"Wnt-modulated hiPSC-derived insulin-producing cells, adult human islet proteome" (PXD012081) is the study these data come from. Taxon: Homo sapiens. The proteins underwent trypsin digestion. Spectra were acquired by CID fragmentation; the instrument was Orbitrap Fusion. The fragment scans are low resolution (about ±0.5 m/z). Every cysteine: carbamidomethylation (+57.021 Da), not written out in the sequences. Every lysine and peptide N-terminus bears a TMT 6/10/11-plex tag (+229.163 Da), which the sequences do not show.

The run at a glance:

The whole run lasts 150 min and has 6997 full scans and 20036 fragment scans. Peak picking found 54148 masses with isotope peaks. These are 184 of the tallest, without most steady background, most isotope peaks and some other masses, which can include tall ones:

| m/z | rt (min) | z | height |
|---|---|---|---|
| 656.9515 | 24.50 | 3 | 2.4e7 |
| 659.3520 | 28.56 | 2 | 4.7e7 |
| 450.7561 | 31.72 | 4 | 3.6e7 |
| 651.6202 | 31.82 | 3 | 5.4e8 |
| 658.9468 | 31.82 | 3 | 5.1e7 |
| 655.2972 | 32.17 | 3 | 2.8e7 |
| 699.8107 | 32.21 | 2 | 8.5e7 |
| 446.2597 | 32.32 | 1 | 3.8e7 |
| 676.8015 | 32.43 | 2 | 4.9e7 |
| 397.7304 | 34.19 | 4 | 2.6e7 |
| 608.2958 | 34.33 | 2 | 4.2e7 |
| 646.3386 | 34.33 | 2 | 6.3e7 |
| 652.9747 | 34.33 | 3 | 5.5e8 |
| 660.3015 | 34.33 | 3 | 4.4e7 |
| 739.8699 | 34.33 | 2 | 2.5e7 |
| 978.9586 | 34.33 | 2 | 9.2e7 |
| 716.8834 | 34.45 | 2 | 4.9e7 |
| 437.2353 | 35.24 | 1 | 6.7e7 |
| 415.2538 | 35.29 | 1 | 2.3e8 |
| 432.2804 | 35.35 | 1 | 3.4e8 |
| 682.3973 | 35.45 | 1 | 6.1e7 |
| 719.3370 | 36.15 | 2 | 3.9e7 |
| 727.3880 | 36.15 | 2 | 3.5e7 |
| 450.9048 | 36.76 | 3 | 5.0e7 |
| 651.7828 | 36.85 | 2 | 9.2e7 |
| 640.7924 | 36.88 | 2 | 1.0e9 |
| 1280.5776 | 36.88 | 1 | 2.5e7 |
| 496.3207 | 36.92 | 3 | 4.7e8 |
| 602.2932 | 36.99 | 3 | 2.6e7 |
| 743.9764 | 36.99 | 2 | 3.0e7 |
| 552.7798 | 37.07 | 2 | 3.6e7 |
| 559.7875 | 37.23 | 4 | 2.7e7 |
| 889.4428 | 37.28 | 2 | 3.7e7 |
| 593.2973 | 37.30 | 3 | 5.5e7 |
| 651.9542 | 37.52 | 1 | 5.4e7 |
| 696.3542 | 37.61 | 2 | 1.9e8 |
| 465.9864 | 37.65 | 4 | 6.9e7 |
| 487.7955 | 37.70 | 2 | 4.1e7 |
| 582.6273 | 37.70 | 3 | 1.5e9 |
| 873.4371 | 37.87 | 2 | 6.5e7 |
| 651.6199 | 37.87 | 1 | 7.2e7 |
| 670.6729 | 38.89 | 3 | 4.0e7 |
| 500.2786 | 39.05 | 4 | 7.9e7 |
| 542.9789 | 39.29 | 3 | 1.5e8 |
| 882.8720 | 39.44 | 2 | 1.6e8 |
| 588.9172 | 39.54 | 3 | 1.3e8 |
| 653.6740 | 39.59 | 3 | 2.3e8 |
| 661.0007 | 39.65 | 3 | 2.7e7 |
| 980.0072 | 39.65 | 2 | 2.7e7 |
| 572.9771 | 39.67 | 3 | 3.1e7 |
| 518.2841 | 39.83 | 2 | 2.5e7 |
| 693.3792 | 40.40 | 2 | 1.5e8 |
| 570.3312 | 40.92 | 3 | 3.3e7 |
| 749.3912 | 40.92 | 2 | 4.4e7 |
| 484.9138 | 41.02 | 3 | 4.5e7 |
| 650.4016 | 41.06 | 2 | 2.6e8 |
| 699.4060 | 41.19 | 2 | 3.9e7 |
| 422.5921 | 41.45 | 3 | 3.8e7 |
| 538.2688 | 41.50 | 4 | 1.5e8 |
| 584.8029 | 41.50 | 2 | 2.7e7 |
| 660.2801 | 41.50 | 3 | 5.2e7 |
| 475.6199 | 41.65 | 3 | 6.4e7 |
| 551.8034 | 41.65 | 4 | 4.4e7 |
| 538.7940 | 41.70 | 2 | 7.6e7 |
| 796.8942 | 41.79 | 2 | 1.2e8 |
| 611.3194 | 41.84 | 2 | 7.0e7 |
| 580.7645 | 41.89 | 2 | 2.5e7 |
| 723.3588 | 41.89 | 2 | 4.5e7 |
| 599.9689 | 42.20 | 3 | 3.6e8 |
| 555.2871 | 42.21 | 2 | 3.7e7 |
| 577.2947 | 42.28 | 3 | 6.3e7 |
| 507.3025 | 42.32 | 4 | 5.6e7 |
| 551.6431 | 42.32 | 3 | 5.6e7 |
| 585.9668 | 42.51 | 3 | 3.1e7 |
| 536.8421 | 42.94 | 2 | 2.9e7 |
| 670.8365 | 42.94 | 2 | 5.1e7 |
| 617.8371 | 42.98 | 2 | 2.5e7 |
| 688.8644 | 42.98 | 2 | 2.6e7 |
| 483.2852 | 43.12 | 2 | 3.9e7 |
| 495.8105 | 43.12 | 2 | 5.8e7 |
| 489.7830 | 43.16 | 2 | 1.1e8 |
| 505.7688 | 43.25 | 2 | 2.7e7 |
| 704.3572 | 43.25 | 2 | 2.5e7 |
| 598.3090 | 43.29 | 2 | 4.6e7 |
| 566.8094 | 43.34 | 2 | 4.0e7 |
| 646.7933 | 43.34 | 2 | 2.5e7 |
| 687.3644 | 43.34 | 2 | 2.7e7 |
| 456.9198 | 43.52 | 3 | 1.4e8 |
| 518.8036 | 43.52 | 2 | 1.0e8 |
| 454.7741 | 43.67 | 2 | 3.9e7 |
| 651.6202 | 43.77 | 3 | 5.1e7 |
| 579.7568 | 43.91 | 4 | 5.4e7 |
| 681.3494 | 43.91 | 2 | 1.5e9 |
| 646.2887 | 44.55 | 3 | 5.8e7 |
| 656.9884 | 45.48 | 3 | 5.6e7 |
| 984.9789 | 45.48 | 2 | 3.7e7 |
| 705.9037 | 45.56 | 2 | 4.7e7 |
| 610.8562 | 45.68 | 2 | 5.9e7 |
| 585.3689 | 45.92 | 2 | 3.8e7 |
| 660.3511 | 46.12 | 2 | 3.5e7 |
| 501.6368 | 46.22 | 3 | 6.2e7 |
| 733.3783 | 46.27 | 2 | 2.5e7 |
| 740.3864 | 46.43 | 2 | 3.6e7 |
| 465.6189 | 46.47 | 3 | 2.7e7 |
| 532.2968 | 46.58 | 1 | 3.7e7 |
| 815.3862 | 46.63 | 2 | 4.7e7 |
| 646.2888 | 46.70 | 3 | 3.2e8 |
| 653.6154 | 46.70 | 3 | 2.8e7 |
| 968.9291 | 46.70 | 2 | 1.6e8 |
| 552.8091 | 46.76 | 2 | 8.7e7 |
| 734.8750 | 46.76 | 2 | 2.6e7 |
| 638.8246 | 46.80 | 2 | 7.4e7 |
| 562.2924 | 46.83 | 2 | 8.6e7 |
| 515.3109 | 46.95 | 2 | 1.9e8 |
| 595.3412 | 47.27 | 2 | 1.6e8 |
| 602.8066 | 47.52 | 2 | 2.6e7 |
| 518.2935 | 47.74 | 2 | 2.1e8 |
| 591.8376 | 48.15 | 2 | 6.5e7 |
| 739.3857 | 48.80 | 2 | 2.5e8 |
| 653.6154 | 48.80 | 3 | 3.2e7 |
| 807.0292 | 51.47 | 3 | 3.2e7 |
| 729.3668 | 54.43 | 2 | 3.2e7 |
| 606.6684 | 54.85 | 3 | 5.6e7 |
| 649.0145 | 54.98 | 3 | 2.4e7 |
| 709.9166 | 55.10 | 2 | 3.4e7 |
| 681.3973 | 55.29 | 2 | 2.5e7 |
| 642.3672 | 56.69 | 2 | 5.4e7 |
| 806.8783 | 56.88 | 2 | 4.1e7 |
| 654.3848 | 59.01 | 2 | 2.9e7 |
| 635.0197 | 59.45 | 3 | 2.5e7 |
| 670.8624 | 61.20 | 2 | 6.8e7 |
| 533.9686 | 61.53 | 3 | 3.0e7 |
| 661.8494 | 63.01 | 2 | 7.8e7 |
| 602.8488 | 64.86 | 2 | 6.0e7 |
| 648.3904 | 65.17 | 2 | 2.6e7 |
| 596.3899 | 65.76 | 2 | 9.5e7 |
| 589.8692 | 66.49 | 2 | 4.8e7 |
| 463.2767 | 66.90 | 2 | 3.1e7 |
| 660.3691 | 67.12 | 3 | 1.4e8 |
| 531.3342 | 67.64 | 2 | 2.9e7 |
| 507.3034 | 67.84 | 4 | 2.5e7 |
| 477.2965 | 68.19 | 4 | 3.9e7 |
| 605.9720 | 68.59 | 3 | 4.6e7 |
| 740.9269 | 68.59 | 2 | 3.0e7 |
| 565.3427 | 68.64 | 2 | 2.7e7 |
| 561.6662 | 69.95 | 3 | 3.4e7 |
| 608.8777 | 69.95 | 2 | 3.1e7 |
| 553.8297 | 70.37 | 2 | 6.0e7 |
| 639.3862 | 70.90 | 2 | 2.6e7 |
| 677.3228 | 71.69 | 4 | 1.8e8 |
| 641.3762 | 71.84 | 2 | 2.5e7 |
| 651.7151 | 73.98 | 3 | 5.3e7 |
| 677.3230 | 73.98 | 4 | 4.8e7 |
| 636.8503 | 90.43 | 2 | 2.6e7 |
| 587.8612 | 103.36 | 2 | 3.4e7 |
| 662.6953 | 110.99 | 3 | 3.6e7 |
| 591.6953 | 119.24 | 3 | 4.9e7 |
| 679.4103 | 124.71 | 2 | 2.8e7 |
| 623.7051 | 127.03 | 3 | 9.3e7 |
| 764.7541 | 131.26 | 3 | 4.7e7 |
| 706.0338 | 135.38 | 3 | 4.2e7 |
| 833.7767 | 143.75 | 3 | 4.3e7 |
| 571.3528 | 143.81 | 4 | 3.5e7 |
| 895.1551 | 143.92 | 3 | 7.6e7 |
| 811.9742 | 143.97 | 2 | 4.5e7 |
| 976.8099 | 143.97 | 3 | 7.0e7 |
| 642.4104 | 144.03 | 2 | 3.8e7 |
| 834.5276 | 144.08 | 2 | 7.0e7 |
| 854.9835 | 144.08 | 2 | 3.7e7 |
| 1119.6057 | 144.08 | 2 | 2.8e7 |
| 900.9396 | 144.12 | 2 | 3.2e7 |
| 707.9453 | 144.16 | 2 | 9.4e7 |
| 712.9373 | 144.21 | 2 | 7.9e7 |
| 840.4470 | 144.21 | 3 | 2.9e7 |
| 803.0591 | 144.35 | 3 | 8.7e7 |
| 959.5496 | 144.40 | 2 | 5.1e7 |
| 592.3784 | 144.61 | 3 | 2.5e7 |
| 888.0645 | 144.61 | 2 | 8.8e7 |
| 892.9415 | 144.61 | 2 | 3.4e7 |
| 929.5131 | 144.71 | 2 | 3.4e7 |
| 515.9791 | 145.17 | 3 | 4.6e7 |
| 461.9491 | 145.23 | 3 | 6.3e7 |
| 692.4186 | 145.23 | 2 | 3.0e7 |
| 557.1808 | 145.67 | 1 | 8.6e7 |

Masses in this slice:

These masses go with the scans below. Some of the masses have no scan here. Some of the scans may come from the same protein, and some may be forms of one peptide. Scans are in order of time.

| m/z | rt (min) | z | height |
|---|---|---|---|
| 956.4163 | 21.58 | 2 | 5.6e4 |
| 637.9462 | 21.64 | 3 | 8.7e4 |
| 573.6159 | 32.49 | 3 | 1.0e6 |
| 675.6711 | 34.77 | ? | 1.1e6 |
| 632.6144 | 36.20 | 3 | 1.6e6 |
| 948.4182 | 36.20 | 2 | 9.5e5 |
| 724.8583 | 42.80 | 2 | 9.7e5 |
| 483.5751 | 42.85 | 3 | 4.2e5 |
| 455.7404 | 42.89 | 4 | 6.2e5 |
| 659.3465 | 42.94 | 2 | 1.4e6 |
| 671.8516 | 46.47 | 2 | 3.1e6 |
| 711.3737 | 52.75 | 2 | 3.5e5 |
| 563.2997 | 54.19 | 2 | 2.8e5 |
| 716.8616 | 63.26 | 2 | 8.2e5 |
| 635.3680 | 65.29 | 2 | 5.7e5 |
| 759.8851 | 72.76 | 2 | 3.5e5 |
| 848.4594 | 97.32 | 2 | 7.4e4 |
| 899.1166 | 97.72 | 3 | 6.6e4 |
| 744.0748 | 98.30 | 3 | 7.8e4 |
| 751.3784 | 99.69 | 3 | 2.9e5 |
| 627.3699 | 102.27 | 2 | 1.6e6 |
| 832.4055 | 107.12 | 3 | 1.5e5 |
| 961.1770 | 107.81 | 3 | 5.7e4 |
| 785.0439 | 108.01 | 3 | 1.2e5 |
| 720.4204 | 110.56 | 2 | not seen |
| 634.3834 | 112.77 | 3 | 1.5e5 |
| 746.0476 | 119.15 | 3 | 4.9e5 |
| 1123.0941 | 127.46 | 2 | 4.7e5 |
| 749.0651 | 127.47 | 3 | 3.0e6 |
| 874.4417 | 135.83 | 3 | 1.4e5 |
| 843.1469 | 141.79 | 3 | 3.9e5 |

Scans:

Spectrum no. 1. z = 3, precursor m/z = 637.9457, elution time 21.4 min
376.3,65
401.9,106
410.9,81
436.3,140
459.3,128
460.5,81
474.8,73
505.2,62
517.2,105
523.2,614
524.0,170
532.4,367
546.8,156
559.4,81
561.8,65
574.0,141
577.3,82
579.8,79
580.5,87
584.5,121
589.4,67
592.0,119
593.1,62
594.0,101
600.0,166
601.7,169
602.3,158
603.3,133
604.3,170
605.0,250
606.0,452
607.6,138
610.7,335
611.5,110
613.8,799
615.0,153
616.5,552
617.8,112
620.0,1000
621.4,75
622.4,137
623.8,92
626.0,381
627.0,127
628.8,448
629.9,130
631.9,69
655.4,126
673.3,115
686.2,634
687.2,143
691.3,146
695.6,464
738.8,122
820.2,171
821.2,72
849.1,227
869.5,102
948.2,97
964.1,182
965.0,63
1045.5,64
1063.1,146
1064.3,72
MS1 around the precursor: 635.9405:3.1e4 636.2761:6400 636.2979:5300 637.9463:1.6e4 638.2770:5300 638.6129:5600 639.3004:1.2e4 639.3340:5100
Best candidate: ASESSEQDYYSNM[Oxidation]R - almost certain, 99%
Peaks accounted for: 436.3 [y3], 523.2 [y4], 686.2 [y5], 849.1 [y6], 964.1 [y7], 546.8 [y8 2+], 517.2 [b3], 604.3 [b4], 691.3 [b5], 820.2 [b6], 948.2 [b7], 474.8 [b7 2+], 532.4 [b8 2+], 613.8 [b9 2+], 695.6 [b10 2+], 738.8 [b11 2+], 869.5 [b13 2+], 505.2 [y4-H2O], 673.3 [b5-H2O], 1045.5 [b8-H2O], 631.9 [precursor-H2O 3+], 524.0 [y4 iso1], 687.2 [y5 iso1], 821.2 [b6 iso1], 965.0 [y7 iso1]

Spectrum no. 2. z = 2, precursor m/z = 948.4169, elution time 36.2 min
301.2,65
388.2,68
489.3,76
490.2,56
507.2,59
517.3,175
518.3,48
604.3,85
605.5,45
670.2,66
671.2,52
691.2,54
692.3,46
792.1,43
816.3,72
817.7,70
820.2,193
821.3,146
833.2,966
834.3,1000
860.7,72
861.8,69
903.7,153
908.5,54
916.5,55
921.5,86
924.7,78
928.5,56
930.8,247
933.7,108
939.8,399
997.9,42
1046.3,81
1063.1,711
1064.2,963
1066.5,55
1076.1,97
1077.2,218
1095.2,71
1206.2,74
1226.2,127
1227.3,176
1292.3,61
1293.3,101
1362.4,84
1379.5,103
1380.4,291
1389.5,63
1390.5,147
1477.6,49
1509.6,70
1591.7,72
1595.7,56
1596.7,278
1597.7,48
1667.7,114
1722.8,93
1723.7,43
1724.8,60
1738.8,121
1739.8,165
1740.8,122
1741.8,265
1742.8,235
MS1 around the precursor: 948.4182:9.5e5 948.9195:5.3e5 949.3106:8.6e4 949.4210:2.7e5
Compared with scan 1, this peptide measures about 16.00 Da lighter. The peaks in common include scan 1's b3, b4, b5 and b6. Shifted by that mass: that scan's y4 to 507.2, y5 to 670.2, y6 to 833.2.
Best candidate: ASESSEQDYYSNMR - almost certain, 99%
Peaks accounted for: 507.2 [y4], 670.2 [y5], 833.2 [y6], 1076.1 [y8], 1292.3 [y10], 1379.5 [y11], 1595.7 [y13], 301.2 [b1], 388.2 [b2], 517.3 [b3], 604.3 [b4], 691.2 [b5], 820.2 [b6], 1063.1 [b8], 1226.2 [b9], 1389.5 [b10], 816.3 [y6-NH3], 1362.4 [y11-NH3], 1046.3 [b8-NH3], 792.1 [a6], 518.3 [b3 iso1]

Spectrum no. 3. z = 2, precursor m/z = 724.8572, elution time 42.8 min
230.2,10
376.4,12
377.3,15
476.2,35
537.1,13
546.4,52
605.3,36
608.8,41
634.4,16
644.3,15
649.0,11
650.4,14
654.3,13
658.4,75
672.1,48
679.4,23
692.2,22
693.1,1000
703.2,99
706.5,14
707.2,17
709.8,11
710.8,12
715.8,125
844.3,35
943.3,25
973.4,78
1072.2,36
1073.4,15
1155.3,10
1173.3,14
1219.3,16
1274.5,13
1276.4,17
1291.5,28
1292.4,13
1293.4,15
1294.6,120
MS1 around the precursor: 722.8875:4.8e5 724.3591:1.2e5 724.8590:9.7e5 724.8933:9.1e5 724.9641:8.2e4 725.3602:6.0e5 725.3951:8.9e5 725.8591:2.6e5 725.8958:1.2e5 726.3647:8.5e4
Best candidate: FCSM[Oxidation]ACAK - highly likely, 90%
Peaks accounted for: 1072.2 [y7], 715.8 [precursor-H2O 2+]

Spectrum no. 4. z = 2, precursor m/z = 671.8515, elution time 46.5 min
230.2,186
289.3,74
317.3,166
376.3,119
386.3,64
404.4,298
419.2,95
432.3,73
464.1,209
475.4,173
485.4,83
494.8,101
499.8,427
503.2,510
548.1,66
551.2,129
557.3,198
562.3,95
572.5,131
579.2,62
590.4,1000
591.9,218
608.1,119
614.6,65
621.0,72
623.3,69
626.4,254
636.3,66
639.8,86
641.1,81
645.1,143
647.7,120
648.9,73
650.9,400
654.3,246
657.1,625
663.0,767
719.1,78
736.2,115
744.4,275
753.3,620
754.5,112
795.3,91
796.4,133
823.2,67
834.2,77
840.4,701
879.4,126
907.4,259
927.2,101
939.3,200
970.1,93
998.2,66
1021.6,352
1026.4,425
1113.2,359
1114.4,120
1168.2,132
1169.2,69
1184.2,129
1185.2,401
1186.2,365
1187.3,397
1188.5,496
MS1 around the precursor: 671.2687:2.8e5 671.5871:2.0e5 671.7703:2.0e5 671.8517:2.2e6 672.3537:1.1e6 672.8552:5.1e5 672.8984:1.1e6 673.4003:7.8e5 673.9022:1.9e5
Best candidate: SSVSPGYNFR - almost certain, 99%
Peaks accounted for: 753.3 [y6], 840.4 [y7], 939.3 [y8], 1026.4 [y9], 317.3 [b1], 404.4 [b2], 503.2 [b3], 590.4 [b4], 744.4 [b6], 907.4 [b7], 1021.6 [b8], 419.2 [y3-NH3], 386.3 [b2-H2O], 485.4 [b3-H2O], 289.3 [a1], 376.3 [a2], 475.4 [a3], 562.3 [a4], 663.0 [precursor-H2O 2+]

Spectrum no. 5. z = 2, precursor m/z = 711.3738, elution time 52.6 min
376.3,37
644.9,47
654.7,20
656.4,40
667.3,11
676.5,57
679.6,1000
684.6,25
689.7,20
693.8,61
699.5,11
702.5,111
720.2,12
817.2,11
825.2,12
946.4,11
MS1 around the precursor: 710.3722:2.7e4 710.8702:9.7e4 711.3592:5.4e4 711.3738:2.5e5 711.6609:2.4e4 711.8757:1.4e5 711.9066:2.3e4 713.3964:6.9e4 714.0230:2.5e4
Best candidate: M[Oxidation]VEDYYK - highly likely, 90%
Peaks accounted for: 376.3 [y1], 720.2 [b4]

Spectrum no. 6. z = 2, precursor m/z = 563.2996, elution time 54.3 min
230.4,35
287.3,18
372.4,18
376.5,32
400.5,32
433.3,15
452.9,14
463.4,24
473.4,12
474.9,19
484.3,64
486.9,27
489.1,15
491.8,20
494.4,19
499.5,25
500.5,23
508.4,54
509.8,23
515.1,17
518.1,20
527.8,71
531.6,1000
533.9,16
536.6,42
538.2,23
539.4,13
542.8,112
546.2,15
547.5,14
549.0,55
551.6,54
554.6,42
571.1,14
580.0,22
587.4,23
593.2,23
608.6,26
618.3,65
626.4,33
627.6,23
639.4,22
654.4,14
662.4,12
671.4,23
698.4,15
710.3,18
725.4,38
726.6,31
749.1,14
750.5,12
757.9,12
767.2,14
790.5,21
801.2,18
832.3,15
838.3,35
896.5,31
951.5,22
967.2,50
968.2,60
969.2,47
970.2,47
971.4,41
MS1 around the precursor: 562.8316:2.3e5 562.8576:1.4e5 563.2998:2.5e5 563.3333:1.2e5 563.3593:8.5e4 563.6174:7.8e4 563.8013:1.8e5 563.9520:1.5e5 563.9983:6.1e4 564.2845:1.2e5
Best candidate: YDMAQLR - highly likely, 90%
Peaks accounted for: 618.3 [y5], 508.4 [b2], 639.4 [b3], 838.3 [b5], 951.5 [b6]

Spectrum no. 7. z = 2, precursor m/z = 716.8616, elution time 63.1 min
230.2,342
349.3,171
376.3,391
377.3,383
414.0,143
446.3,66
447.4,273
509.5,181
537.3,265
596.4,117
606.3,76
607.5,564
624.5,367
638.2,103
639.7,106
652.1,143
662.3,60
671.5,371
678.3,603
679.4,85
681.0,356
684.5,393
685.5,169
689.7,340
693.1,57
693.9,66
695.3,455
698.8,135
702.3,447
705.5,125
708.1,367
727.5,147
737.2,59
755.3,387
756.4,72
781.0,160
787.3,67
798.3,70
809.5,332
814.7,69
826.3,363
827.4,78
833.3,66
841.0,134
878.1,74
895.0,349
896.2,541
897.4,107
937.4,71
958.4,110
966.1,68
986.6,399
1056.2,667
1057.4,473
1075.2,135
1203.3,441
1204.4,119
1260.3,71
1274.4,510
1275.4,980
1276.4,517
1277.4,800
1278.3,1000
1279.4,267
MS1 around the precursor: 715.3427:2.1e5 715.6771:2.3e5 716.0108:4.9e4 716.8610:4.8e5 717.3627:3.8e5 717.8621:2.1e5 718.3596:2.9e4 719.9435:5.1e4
Best candidate: FCSMACAK - almost certain, 99%
Peaks accounted for: 376.3 [y1], 447.4 [y2], 607.5 [y3], 678.3 [y4], 809.5 [y5], 896.2 [y6], 1056.2 [y7], 537.3 [b2], 624.5 [b3], 755.3 [b4], 826.3 [b5], 606.3 [b3-H2O], 737.2 [b4-H2O], 349.3 [a1], 509.5 [a2], 596.4 [a3], 798.3 [a5], 958.4 [a6], 708.1 [precursor-H2O 2+], 679.4 [y4 iso1], 756.4 [b4 iso1], 827.4 [b5 iso1], 897.4 [y6 iso1]

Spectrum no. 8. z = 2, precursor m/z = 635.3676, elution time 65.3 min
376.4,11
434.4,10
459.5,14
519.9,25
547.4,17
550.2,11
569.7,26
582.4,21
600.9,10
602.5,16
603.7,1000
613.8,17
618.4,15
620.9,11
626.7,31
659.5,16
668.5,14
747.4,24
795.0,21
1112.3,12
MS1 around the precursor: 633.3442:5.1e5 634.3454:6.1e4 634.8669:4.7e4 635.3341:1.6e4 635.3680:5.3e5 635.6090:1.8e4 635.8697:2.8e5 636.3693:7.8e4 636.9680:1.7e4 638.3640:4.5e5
Best candidate: GFLAEM[Oxidation]K - highly likely, 90%
Peaks accounted for: 376.4 [y1], 547.4 [b3], 618.4 [b4], 747.4 [b5], 626.7 [precursor-H2O 2+]

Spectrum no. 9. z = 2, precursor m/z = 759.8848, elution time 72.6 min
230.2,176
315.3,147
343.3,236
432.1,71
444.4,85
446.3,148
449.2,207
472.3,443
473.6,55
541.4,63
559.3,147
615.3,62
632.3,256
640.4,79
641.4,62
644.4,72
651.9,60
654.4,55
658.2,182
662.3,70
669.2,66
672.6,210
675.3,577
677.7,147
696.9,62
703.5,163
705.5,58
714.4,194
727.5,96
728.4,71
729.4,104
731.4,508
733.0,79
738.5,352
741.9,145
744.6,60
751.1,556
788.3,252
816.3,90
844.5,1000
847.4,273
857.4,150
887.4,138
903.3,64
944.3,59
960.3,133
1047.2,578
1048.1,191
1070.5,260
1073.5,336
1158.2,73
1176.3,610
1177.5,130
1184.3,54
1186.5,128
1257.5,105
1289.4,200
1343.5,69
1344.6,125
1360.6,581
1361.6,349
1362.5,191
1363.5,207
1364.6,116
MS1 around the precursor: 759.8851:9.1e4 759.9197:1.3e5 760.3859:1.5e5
Best candidate: IECVLPENCR - almost certain, 99%
Peaks accounted for: 449.2 [y3], 675.3 [y5], 788.3 [y6], 887.4 [y7], 343.3 [b1], 472.3 [b2], 632.3 [b3], 731.4 [b4], 844.5 [b5], 1070.5 [b7], 1344.6 [b9], 432.1 [y3-NH3], 658.2 [y5-NH3], 615.3 [b3-NH3], 714.4 [b4-NH3], 315.3 [a1], 703.5 [a4], 444.4 [y7 2+ or a2], 751.1 [precursor-H2O 2+]

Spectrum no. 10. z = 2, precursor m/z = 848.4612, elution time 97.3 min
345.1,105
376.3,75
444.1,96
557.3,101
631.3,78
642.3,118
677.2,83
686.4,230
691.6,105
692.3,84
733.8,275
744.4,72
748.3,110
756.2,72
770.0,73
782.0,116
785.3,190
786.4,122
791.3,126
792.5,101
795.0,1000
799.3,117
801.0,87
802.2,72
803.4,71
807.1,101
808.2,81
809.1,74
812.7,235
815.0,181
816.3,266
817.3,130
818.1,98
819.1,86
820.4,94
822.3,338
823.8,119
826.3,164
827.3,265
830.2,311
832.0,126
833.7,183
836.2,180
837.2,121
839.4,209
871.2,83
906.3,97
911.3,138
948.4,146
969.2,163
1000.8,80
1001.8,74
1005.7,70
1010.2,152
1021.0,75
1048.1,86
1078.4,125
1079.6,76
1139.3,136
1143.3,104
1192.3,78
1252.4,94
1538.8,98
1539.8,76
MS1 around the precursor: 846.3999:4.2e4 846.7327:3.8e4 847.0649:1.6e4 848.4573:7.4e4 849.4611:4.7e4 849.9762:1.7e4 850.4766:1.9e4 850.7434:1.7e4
Best candidate: DVLEVYGTGVASTR - almost certain, 99%
Peaks accounted for: 748.3 [y8], 911.3 [y9], 1010.2 [y10], 1139.3 [y11], 1252.4 [y12], 345.1 [b1], 444.1 [b2], 557.3 [b3], 686.4 [b4], 785.3 [b5], 948.4 [b6], 839.4 [precursor-H2O 2+], 786.4 [b5 iso1]

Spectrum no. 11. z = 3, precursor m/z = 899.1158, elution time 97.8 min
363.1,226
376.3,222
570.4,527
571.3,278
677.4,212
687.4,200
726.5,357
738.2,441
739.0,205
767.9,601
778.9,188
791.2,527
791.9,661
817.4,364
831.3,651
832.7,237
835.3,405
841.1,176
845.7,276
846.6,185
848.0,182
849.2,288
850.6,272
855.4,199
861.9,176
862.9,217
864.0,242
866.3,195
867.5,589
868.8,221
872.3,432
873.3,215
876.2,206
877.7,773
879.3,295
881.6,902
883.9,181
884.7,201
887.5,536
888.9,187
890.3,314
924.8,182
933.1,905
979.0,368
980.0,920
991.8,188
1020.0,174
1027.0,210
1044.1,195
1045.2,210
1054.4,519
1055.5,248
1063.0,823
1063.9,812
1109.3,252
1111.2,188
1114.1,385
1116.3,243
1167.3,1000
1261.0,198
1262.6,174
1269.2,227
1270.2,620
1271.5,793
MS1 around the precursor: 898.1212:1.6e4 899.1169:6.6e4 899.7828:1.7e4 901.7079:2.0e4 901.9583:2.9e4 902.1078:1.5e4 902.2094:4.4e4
Best candidate: KEDMFKDNFDEMDTSR - almost certain, 99%
Peaks accounted for: 363.1 [y3], 738.2 [y6], 1114.1 [y9], 867.5 [y12 2+], 933.1 [y13 2+], 831.3 [b3], 980.0 [b10 2+], 1044.1 [b11 2+], 1167.3 [b13 2+], 1261.0 [b15 2+], 841.1 [b15 3+], 1109.3 [b12 2+ or b5]

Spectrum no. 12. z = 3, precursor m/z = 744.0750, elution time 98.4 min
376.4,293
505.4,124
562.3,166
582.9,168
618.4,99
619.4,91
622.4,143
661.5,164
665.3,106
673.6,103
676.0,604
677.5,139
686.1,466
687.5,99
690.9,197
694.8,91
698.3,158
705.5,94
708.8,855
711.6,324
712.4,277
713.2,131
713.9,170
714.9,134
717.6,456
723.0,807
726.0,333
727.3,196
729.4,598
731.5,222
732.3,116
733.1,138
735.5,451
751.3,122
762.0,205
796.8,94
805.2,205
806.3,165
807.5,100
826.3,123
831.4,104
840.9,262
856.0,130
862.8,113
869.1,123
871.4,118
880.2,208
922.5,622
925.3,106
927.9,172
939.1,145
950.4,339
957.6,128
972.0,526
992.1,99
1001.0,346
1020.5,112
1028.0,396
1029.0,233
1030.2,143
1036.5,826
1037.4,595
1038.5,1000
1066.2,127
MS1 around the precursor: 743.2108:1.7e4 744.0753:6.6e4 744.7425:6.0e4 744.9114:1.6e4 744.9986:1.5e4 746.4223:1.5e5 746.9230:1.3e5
Best candidate: TYQEEGEKVSAYVLR - almost certain, 99%
Peaks accounted for: 582.9 [y8 2+], 676.0 [y10 2+], 805.2 [y12 2+], 869.1 [y13 2+], 950.4 [y14 2+], 622.4 [b3], 751.3 [b4], 762.0 [b9 2+], 840.9 [b11 2+], 922.5 [b12 2+], 972.0 [b13 2+]

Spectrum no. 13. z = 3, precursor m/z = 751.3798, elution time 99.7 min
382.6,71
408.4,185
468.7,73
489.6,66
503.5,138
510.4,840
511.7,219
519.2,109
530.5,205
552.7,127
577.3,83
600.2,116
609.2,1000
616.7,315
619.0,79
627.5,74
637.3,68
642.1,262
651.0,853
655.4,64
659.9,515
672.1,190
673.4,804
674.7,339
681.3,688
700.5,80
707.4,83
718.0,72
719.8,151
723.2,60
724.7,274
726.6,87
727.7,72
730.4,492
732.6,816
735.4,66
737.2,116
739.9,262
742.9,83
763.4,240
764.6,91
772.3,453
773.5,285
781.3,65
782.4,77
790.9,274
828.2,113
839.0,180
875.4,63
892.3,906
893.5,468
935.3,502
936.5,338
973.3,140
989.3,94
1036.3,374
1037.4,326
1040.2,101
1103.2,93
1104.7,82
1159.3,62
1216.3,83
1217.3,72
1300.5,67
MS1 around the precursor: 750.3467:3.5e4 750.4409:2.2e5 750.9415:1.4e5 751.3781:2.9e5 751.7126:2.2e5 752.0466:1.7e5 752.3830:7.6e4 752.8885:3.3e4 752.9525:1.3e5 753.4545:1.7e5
Best candidate: ASDIM[Oxidation]EPNLTYVYPHTR - almost certain, 99%
Peaks accounted for: 510.4 [y4], 673.4 [y5], 772.3 [y6], 935.3 [y7], 1036.3 [y8], 519.2 [y8 2+], 681.3 [y11 2+], 875.4 [y14 2+], 503.5 [b3], 763.4 [b5], 892.3 [b6], 552.7 [b8 2+], 609.2 [b9 2+], 655.4 [y5-H2O], 781.3 [b12-H2O 2+], 735.4 [a5], 989.3 [b15 2+ or b7], 773.5 [y6 iso1], 936.5 [y7 iso1]

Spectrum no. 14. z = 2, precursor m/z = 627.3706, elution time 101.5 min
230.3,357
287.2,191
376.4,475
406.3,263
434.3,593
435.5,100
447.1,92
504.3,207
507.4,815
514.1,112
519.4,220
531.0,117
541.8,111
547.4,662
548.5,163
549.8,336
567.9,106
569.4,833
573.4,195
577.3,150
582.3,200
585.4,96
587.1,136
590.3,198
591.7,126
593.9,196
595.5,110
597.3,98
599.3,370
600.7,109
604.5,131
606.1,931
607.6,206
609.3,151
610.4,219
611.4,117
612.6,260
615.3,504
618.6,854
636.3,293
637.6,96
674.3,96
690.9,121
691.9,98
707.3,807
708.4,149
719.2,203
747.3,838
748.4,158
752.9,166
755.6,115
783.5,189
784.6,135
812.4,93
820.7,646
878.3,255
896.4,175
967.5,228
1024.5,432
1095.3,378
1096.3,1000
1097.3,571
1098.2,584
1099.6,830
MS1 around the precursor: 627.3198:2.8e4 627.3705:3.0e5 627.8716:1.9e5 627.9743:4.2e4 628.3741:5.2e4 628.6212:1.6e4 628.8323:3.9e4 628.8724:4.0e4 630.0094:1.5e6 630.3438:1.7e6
Compared with scan 8, this peptide measures about 15.99 Da lighter. Shared peaks include scan 8's b3, b5 and y1.
Best candidate: GFLAEMK - almost certain, 99%
Peaks accounted for: 376.4 [y1], 507.4 [y2], 636.3 [y3], 707.3 [y4], 820.7 [y5], 967.5 [y6], 287.2 [b1], 434.3 [b2], 547.4 [b3], 747.3 [b5], 878.3 [b6], 406.3 [a2], 519.4 [a3], 618.6 [precursor-H2O 2+], 435.5 [b2 iso1], 548.5 [b3 iso1], 708.4 [y4 iso1], 748.4 [b5 iso1]

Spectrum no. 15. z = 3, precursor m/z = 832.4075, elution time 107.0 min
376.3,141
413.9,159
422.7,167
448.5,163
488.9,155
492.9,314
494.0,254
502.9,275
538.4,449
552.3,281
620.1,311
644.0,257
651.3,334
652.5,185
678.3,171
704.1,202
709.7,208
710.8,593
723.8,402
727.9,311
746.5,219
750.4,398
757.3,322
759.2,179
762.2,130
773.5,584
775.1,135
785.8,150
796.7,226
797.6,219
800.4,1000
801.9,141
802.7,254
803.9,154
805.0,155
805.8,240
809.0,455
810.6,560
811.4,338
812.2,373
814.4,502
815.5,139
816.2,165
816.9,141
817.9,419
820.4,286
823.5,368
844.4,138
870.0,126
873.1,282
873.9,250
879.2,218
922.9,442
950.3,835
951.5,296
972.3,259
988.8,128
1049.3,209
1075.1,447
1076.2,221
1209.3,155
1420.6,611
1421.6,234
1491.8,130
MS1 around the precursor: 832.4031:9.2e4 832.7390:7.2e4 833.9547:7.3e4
Best candidate: YINHSCAPNCVAEVVTFER - almost certain, 99%
Peaks accounted for: 552.3 [y4], 651.3 [y5], 750.4 [y6], 879.2 [y7], 950.3 [y8], 1049.3 [y9], 1420.6 [y12], 710.8 [y12 2+], 1491.8 [y13], 746.5 [y13 2+], 870.0 [y15 2+], 620.1 [b3], 757.3 [b4], 844.4 [b5], 422.7 [b5 2+], 502.9 [b6 2+], 538.4 [b7 2+], 644.0 [b9 2+], 723.8 [b10 2+], 773.5 [b11 2+], 809.0 [b12 2+], 922.9 [b14 2+], 972.3 [b15 2+], 652.5 [y5 iso1], 951.5 [y8 iso1], 1421.6 [y12 iso1]

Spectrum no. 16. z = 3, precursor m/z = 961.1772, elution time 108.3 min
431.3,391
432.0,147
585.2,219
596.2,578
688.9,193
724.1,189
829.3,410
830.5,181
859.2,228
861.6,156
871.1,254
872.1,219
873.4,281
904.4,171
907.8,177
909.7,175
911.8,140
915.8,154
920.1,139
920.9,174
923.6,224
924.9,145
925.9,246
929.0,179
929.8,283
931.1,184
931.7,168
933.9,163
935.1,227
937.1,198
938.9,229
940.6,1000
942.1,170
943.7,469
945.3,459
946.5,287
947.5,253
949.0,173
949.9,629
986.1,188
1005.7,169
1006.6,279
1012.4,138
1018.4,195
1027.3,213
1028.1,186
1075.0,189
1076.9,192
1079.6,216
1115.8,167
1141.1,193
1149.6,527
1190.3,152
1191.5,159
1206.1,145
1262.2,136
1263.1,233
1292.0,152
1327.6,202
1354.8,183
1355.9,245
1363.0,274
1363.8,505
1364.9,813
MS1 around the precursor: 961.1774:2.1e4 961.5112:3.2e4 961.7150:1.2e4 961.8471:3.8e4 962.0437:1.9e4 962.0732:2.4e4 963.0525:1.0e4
Best candidate: EIEEESETTVEADLTDKQK - highly likely, 90%
Peaks accounted for: 861.6 [y3], 431.3 [y3 2+], 596.2 [y6 2+], 904.4 [y12 2+], 1012.4 [y14 2+], 1076.9 [y15 2+], 1141.1 [y16 2+], 1206.1 [y17 2+], 1262.2 [y18 2+], 688.9 [b10 2+ or y8 2+]

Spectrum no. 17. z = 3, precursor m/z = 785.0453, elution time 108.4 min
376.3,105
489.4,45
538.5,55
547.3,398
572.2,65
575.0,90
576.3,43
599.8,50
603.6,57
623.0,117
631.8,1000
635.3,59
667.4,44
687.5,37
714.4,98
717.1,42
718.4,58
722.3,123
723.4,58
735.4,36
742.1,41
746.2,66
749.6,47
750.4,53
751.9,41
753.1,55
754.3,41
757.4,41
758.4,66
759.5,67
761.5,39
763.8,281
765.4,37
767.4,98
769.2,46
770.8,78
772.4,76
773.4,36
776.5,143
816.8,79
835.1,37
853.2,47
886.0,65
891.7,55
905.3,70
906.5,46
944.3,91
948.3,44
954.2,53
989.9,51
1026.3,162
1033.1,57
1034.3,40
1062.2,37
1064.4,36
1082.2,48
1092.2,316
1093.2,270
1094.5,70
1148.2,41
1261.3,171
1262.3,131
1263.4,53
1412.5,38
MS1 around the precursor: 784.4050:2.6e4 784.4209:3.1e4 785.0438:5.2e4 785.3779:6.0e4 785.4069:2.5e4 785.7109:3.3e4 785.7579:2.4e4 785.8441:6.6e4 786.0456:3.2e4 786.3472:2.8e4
Best candidate: QAM[Oxidation]SLEENLPCISCVSNR - almost certain, 99%
Peaks accounted for: 376.3 [y3], 722.3 [y6], 1092.2 [y9], 576.3 [b3], 776.5 [b5], 905.3 [b6], 575.0 [b8 2+], 1261.3 [b9], 631.8 [b9 2+], 1033.1 [b16 2+], 723.4 [y6 iso1], 1093.2 [y9 iso1], 1262.3 [b9 iso1]

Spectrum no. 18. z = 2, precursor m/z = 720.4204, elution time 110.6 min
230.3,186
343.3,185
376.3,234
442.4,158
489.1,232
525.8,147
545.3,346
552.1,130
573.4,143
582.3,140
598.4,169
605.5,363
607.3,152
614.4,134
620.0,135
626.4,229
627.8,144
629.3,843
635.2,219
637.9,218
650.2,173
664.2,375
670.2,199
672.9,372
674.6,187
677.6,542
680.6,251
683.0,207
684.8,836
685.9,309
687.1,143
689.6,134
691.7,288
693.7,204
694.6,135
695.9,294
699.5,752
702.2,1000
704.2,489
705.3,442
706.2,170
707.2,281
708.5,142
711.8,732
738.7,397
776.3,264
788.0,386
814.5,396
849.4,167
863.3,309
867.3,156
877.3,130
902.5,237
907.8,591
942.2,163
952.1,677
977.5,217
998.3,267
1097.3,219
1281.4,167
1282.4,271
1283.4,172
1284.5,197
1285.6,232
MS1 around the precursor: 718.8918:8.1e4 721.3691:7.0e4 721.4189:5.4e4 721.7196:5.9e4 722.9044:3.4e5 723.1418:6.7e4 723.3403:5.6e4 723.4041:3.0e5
Best candidate: LVMEFQSK - almost certain, 99%
Peaks accounted for: 376.3 [y1], 867.3 [y5], 998.3 [y6], 1097.3 [y7], 343.3 [b1], 442.4 [b2], 573.4 [b3], 702.2 [b4], 849.4 [b5], 977.5 [b6], 545.3 [a3]

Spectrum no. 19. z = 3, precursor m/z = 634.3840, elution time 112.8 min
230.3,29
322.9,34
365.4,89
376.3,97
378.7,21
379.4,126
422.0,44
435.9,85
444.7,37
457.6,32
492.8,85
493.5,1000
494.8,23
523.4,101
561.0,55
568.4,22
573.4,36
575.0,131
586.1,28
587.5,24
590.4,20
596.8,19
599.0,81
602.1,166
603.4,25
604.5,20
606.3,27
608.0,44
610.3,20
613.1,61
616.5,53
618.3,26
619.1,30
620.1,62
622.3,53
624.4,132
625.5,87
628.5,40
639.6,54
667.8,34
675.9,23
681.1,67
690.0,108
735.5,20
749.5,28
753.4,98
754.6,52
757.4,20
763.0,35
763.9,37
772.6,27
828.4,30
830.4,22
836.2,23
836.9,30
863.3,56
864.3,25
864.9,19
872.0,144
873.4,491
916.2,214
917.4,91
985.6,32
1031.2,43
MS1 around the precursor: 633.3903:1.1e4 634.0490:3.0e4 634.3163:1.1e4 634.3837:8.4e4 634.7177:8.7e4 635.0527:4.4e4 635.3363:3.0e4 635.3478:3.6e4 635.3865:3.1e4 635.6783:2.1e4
Best candidate: KGLIDYETFK - almost certain, 99%
Peaks accounted for: 376.3 [y1], 523.4 [y2], 624.4 [y3], 753.4 [y4], 587.5 [b1], 379.4 [b3 2+], 435.9 [b4 2+], 985.6 [b5], 493.5 [b5 2+], 575.0 [b6 2+], 690.0 [b8 2+], 735.5 [y4-H2O], 616.5 [a2], 754.6 [y4 iso1]

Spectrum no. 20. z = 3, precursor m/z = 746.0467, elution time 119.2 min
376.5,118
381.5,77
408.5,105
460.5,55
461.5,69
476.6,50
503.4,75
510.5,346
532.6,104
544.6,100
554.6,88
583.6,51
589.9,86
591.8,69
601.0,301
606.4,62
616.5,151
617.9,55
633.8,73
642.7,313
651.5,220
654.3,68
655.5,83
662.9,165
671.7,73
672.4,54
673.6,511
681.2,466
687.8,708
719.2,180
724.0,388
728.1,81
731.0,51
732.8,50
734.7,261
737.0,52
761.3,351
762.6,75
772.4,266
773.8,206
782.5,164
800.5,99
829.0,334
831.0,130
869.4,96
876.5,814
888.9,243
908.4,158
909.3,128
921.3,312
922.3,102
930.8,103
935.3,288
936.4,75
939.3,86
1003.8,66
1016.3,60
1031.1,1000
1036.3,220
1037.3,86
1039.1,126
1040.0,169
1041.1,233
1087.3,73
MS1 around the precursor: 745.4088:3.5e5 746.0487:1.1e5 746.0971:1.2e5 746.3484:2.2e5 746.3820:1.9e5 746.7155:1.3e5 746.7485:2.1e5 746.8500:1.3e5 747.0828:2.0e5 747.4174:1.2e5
Relative to scan 13, the neutral mass is about 16.00 Da lighter. The peaks in common include that scan's b3, y4, y5, y6, y7 and y11 2+. Moved by the same mass, divided by the ion's charge: scan 13's b6 to 876.5, b8 2+ to 544.6, b9 2+ to 601.0.
Best candidate: ASDIMEPNLTYVYPHTR - almost certain, 99%
Peaks accounted for: 510.5 [y4], 673.6 [y5], 772.4 [y6], 935.3 [y7], 681.2 [y11 2+], 503.4 [b3], 616.5 [b4], 876.5 [b6], 544.6 [b8 2+], 601.0 [b9 2+], 651.5 [b10 2+], 732.8 [b11 2+], 782.5 [b12 2+], 591.8 [b9-H2O 2+], 642.7 [b10-H2O 2+], 724.0 [b11-H2O 2+], 936.4 [y7 iso1]

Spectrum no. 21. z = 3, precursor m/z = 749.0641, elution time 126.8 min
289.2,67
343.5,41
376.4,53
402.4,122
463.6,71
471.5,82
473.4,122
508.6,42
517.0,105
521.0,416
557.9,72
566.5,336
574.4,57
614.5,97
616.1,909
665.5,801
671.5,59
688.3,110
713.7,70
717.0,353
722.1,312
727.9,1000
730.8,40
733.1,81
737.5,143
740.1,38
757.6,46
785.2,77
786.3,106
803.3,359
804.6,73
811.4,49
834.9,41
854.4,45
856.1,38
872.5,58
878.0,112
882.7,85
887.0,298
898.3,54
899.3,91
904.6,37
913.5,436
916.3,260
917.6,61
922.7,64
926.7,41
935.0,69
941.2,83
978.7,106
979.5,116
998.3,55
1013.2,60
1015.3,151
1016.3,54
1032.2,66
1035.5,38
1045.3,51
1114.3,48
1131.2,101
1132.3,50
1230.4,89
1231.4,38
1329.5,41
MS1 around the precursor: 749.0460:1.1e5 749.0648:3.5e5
Best candidate: LTQNADCVVVLDNTALNR - almost certain, 99%
Peaks accounted for: 289.2 [y2], 473.4 [y4], 574.4 [y5], 688.3 [y6], 803.3 [y7], 916.3 [y8], 557.9 [y10 2+], 872.5 [b6], 1032.2 [b7], 517.0 [b7 2+], 566.5 [b8 2+], 1230.4 [b9], 616.1 [b9 2+], 1329.5 [b10], 665.5 [b10 2+], 722.1 [b11 2+], 887.0 [b14 2+], 979.5 [b16 2+], 785.2 [y7-H2O], 786.3 [y7-NH3], 899.3 [y8-NH3], 854.4 [b6-H2O], 878.0 [b14-H2O 2+], 913.5 [b15-H2O 2+], 402.4 [y7 2+ or y3], 1015.3 [y9 or b7-NH3], 1231.4 [b9 iso1]

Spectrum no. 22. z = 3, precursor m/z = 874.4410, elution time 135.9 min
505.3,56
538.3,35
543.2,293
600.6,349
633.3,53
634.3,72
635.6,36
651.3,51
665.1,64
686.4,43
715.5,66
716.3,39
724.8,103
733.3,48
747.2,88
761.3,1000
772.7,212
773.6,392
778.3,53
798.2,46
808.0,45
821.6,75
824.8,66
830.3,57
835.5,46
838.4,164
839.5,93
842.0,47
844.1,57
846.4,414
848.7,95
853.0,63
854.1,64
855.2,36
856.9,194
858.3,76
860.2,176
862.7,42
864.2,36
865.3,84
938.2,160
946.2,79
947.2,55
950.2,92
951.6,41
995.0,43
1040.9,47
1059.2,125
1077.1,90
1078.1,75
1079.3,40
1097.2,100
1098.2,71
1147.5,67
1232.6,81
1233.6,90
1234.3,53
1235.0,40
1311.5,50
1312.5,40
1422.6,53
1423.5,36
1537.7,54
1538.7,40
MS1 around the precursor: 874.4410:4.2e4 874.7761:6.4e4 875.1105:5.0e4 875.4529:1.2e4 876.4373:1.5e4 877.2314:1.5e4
Best candidate: no peptide assigned

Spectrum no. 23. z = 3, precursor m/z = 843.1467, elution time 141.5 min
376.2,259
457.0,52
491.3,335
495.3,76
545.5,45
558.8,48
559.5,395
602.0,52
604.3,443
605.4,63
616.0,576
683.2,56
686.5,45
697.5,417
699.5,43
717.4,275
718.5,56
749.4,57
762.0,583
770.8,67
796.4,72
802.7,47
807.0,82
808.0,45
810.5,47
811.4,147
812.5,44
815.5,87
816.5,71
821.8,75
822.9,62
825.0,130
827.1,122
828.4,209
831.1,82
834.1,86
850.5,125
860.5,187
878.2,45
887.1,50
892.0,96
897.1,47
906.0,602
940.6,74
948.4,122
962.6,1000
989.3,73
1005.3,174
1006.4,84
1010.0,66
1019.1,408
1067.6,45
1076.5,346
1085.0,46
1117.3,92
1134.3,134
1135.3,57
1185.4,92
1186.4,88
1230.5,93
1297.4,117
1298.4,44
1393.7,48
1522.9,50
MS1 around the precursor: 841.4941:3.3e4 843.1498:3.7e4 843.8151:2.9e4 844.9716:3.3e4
Best candidate: KVTAMQLYECQLIDK - almost certain, 99%
Peaks accounted for: 376.2 [y1], 491.3 [y2], 604.3 [y3], 717.4 [y4], 1005.3 [y6], 1134.3 [y7], 1297.4 [y8], 686.5 [b2], 989.3 [b5], 495.3 [b5 2+], 1230.5 [b7], 616.0 [b7 2+], 1393.7 [b8], 697.5 [b8 2+], 1522.9 [b9], 762.0 [b9 2+], 906.0 [b11 2+], 962.6 [b12 2+], 1019.1 [b13 2+], 1076.5 [b14 2+], 699.5 [y4-H2O], 828.4 [y5-NH3], 1010.0 [b13-H2O 2+], 1067.6 [b14-H2O 2+], 559.5 [b6 2+ or a1], 1117.3 [b6 or y7-NH3], 605.4 [y3 iso1], 718.5 [y4 iso1], 1006.4 [y6 iso1], 1135.3 [y7 iso1], 1298.4 [y8 iso1]

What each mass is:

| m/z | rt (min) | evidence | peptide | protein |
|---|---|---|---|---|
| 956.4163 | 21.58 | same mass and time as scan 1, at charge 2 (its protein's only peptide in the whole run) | ASESSEQDYYSNM[Oxidation]R | RBM45 (rests on one peptide) |
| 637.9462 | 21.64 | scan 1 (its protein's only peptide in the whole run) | ASESSEQDYYSNM[Oxidation]R | RBM45 (rests on one peptide) |
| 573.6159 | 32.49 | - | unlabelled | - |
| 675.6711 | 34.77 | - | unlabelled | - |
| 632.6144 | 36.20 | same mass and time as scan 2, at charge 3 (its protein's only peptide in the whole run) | ASESSEQDYYSNMR | RBM45 (rests on one peptide) |
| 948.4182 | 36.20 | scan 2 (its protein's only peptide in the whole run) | ASESSEQDYYSNMR | RBM45 (rests on one peptide) |
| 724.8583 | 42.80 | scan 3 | FCSM[Oxidation]ACAK | PHC2 |
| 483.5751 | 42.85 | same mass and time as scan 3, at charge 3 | FCSM[Oxidation]ACAK | PHC2 |
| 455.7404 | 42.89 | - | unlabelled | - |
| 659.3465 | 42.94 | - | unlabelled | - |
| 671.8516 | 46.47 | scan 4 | SSVSPGYNFR | P2RX3 |
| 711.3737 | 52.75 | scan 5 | M[Oxidation]VEDYYK | PLXNB2 |
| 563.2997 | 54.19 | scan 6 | YDMAQLR | METTL2A (or a close relative) |
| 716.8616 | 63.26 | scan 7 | FCSMACAK | PHC2 |
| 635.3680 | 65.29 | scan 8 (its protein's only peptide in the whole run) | GFLAEM[Oxidation]K | RTL8A (or a close relative) (rests on one peptide) |
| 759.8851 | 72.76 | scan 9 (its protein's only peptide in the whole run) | IECVLPENCR | RGN (rests on one peptide) |
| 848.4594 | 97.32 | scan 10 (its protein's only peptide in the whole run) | DVLEVYGTGVASTR | SPTLC3 (rests on one peptide) |
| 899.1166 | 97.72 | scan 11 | KEDMFKDNFDEMDTSR | TUBG1 |
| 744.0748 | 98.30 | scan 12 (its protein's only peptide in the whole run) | TYQEEGEKVSAYVLR | PNMA2 (rests on one peptide) |
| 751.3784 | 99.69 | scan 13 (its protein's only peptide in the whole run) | ASDIM[Oxidation]EPNLTYVYPHTR | CLCN6 (rests on one peptide) |
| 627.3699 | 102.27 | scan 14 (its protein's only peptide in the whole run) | GFLAEMK | RTL8A (or a close relative) (rests on one peptide) |
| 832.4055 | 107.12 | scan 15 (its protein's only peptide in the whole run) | YINHSCAPNCVAEVVTFER | KMT2C (rests on one peptide) |
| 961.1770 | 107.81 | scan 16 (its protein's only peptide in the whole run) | EIEEESETTVEADLTDKQK | MTA3 (rests on one peptide) |
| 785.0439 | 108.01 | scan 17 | QAM[Oxidation]SLEENLPCISCVSNR | PLXNB2 |
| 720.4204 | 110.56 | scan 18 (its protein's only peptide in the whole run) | LVMEFQSK | BLTP3A (rests on one peptide) |
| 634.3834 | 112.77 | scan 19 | KGLIDYETFK | DSP |
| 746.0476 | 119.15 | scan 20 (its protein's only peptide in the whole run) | ASDIMEPNLTYVYPHTR | CLCN6 (rests on one peptide) |
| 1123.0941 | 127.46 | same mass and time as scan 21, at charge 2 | LTQNADCVVVLDNTALNR | TUBG1 (or a close relative) |
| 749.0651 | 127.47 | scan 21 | LTQNADCVVVLDNTALNR | TUBG1 (or a close relative) |
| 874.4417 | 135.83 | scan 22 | unlabelled | - |
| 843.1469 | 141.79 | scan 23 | KVTAMQLYECQLIDK | DSP |

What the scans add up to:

- Scans 5 and 17: 2 peptides of Plexin-B2 (PLXNB2, O15031). These scans cover residues 617-634 and 1751-1757 of its 1838 residues.
- Scans 11 and 21: 2 peptides of Tubulin gamma-1 chain (TUBG1, P23258). These scans cover residues 195-212 and 410-425 of its 451 residues. 1 of the peptides could also come from a close relative.
- Scans 19 and 23: 2 peptides of Desmoplakin (DSP, P15924). These scans cover residues 1974-1988 and 2485-2494 of its 2871 residues.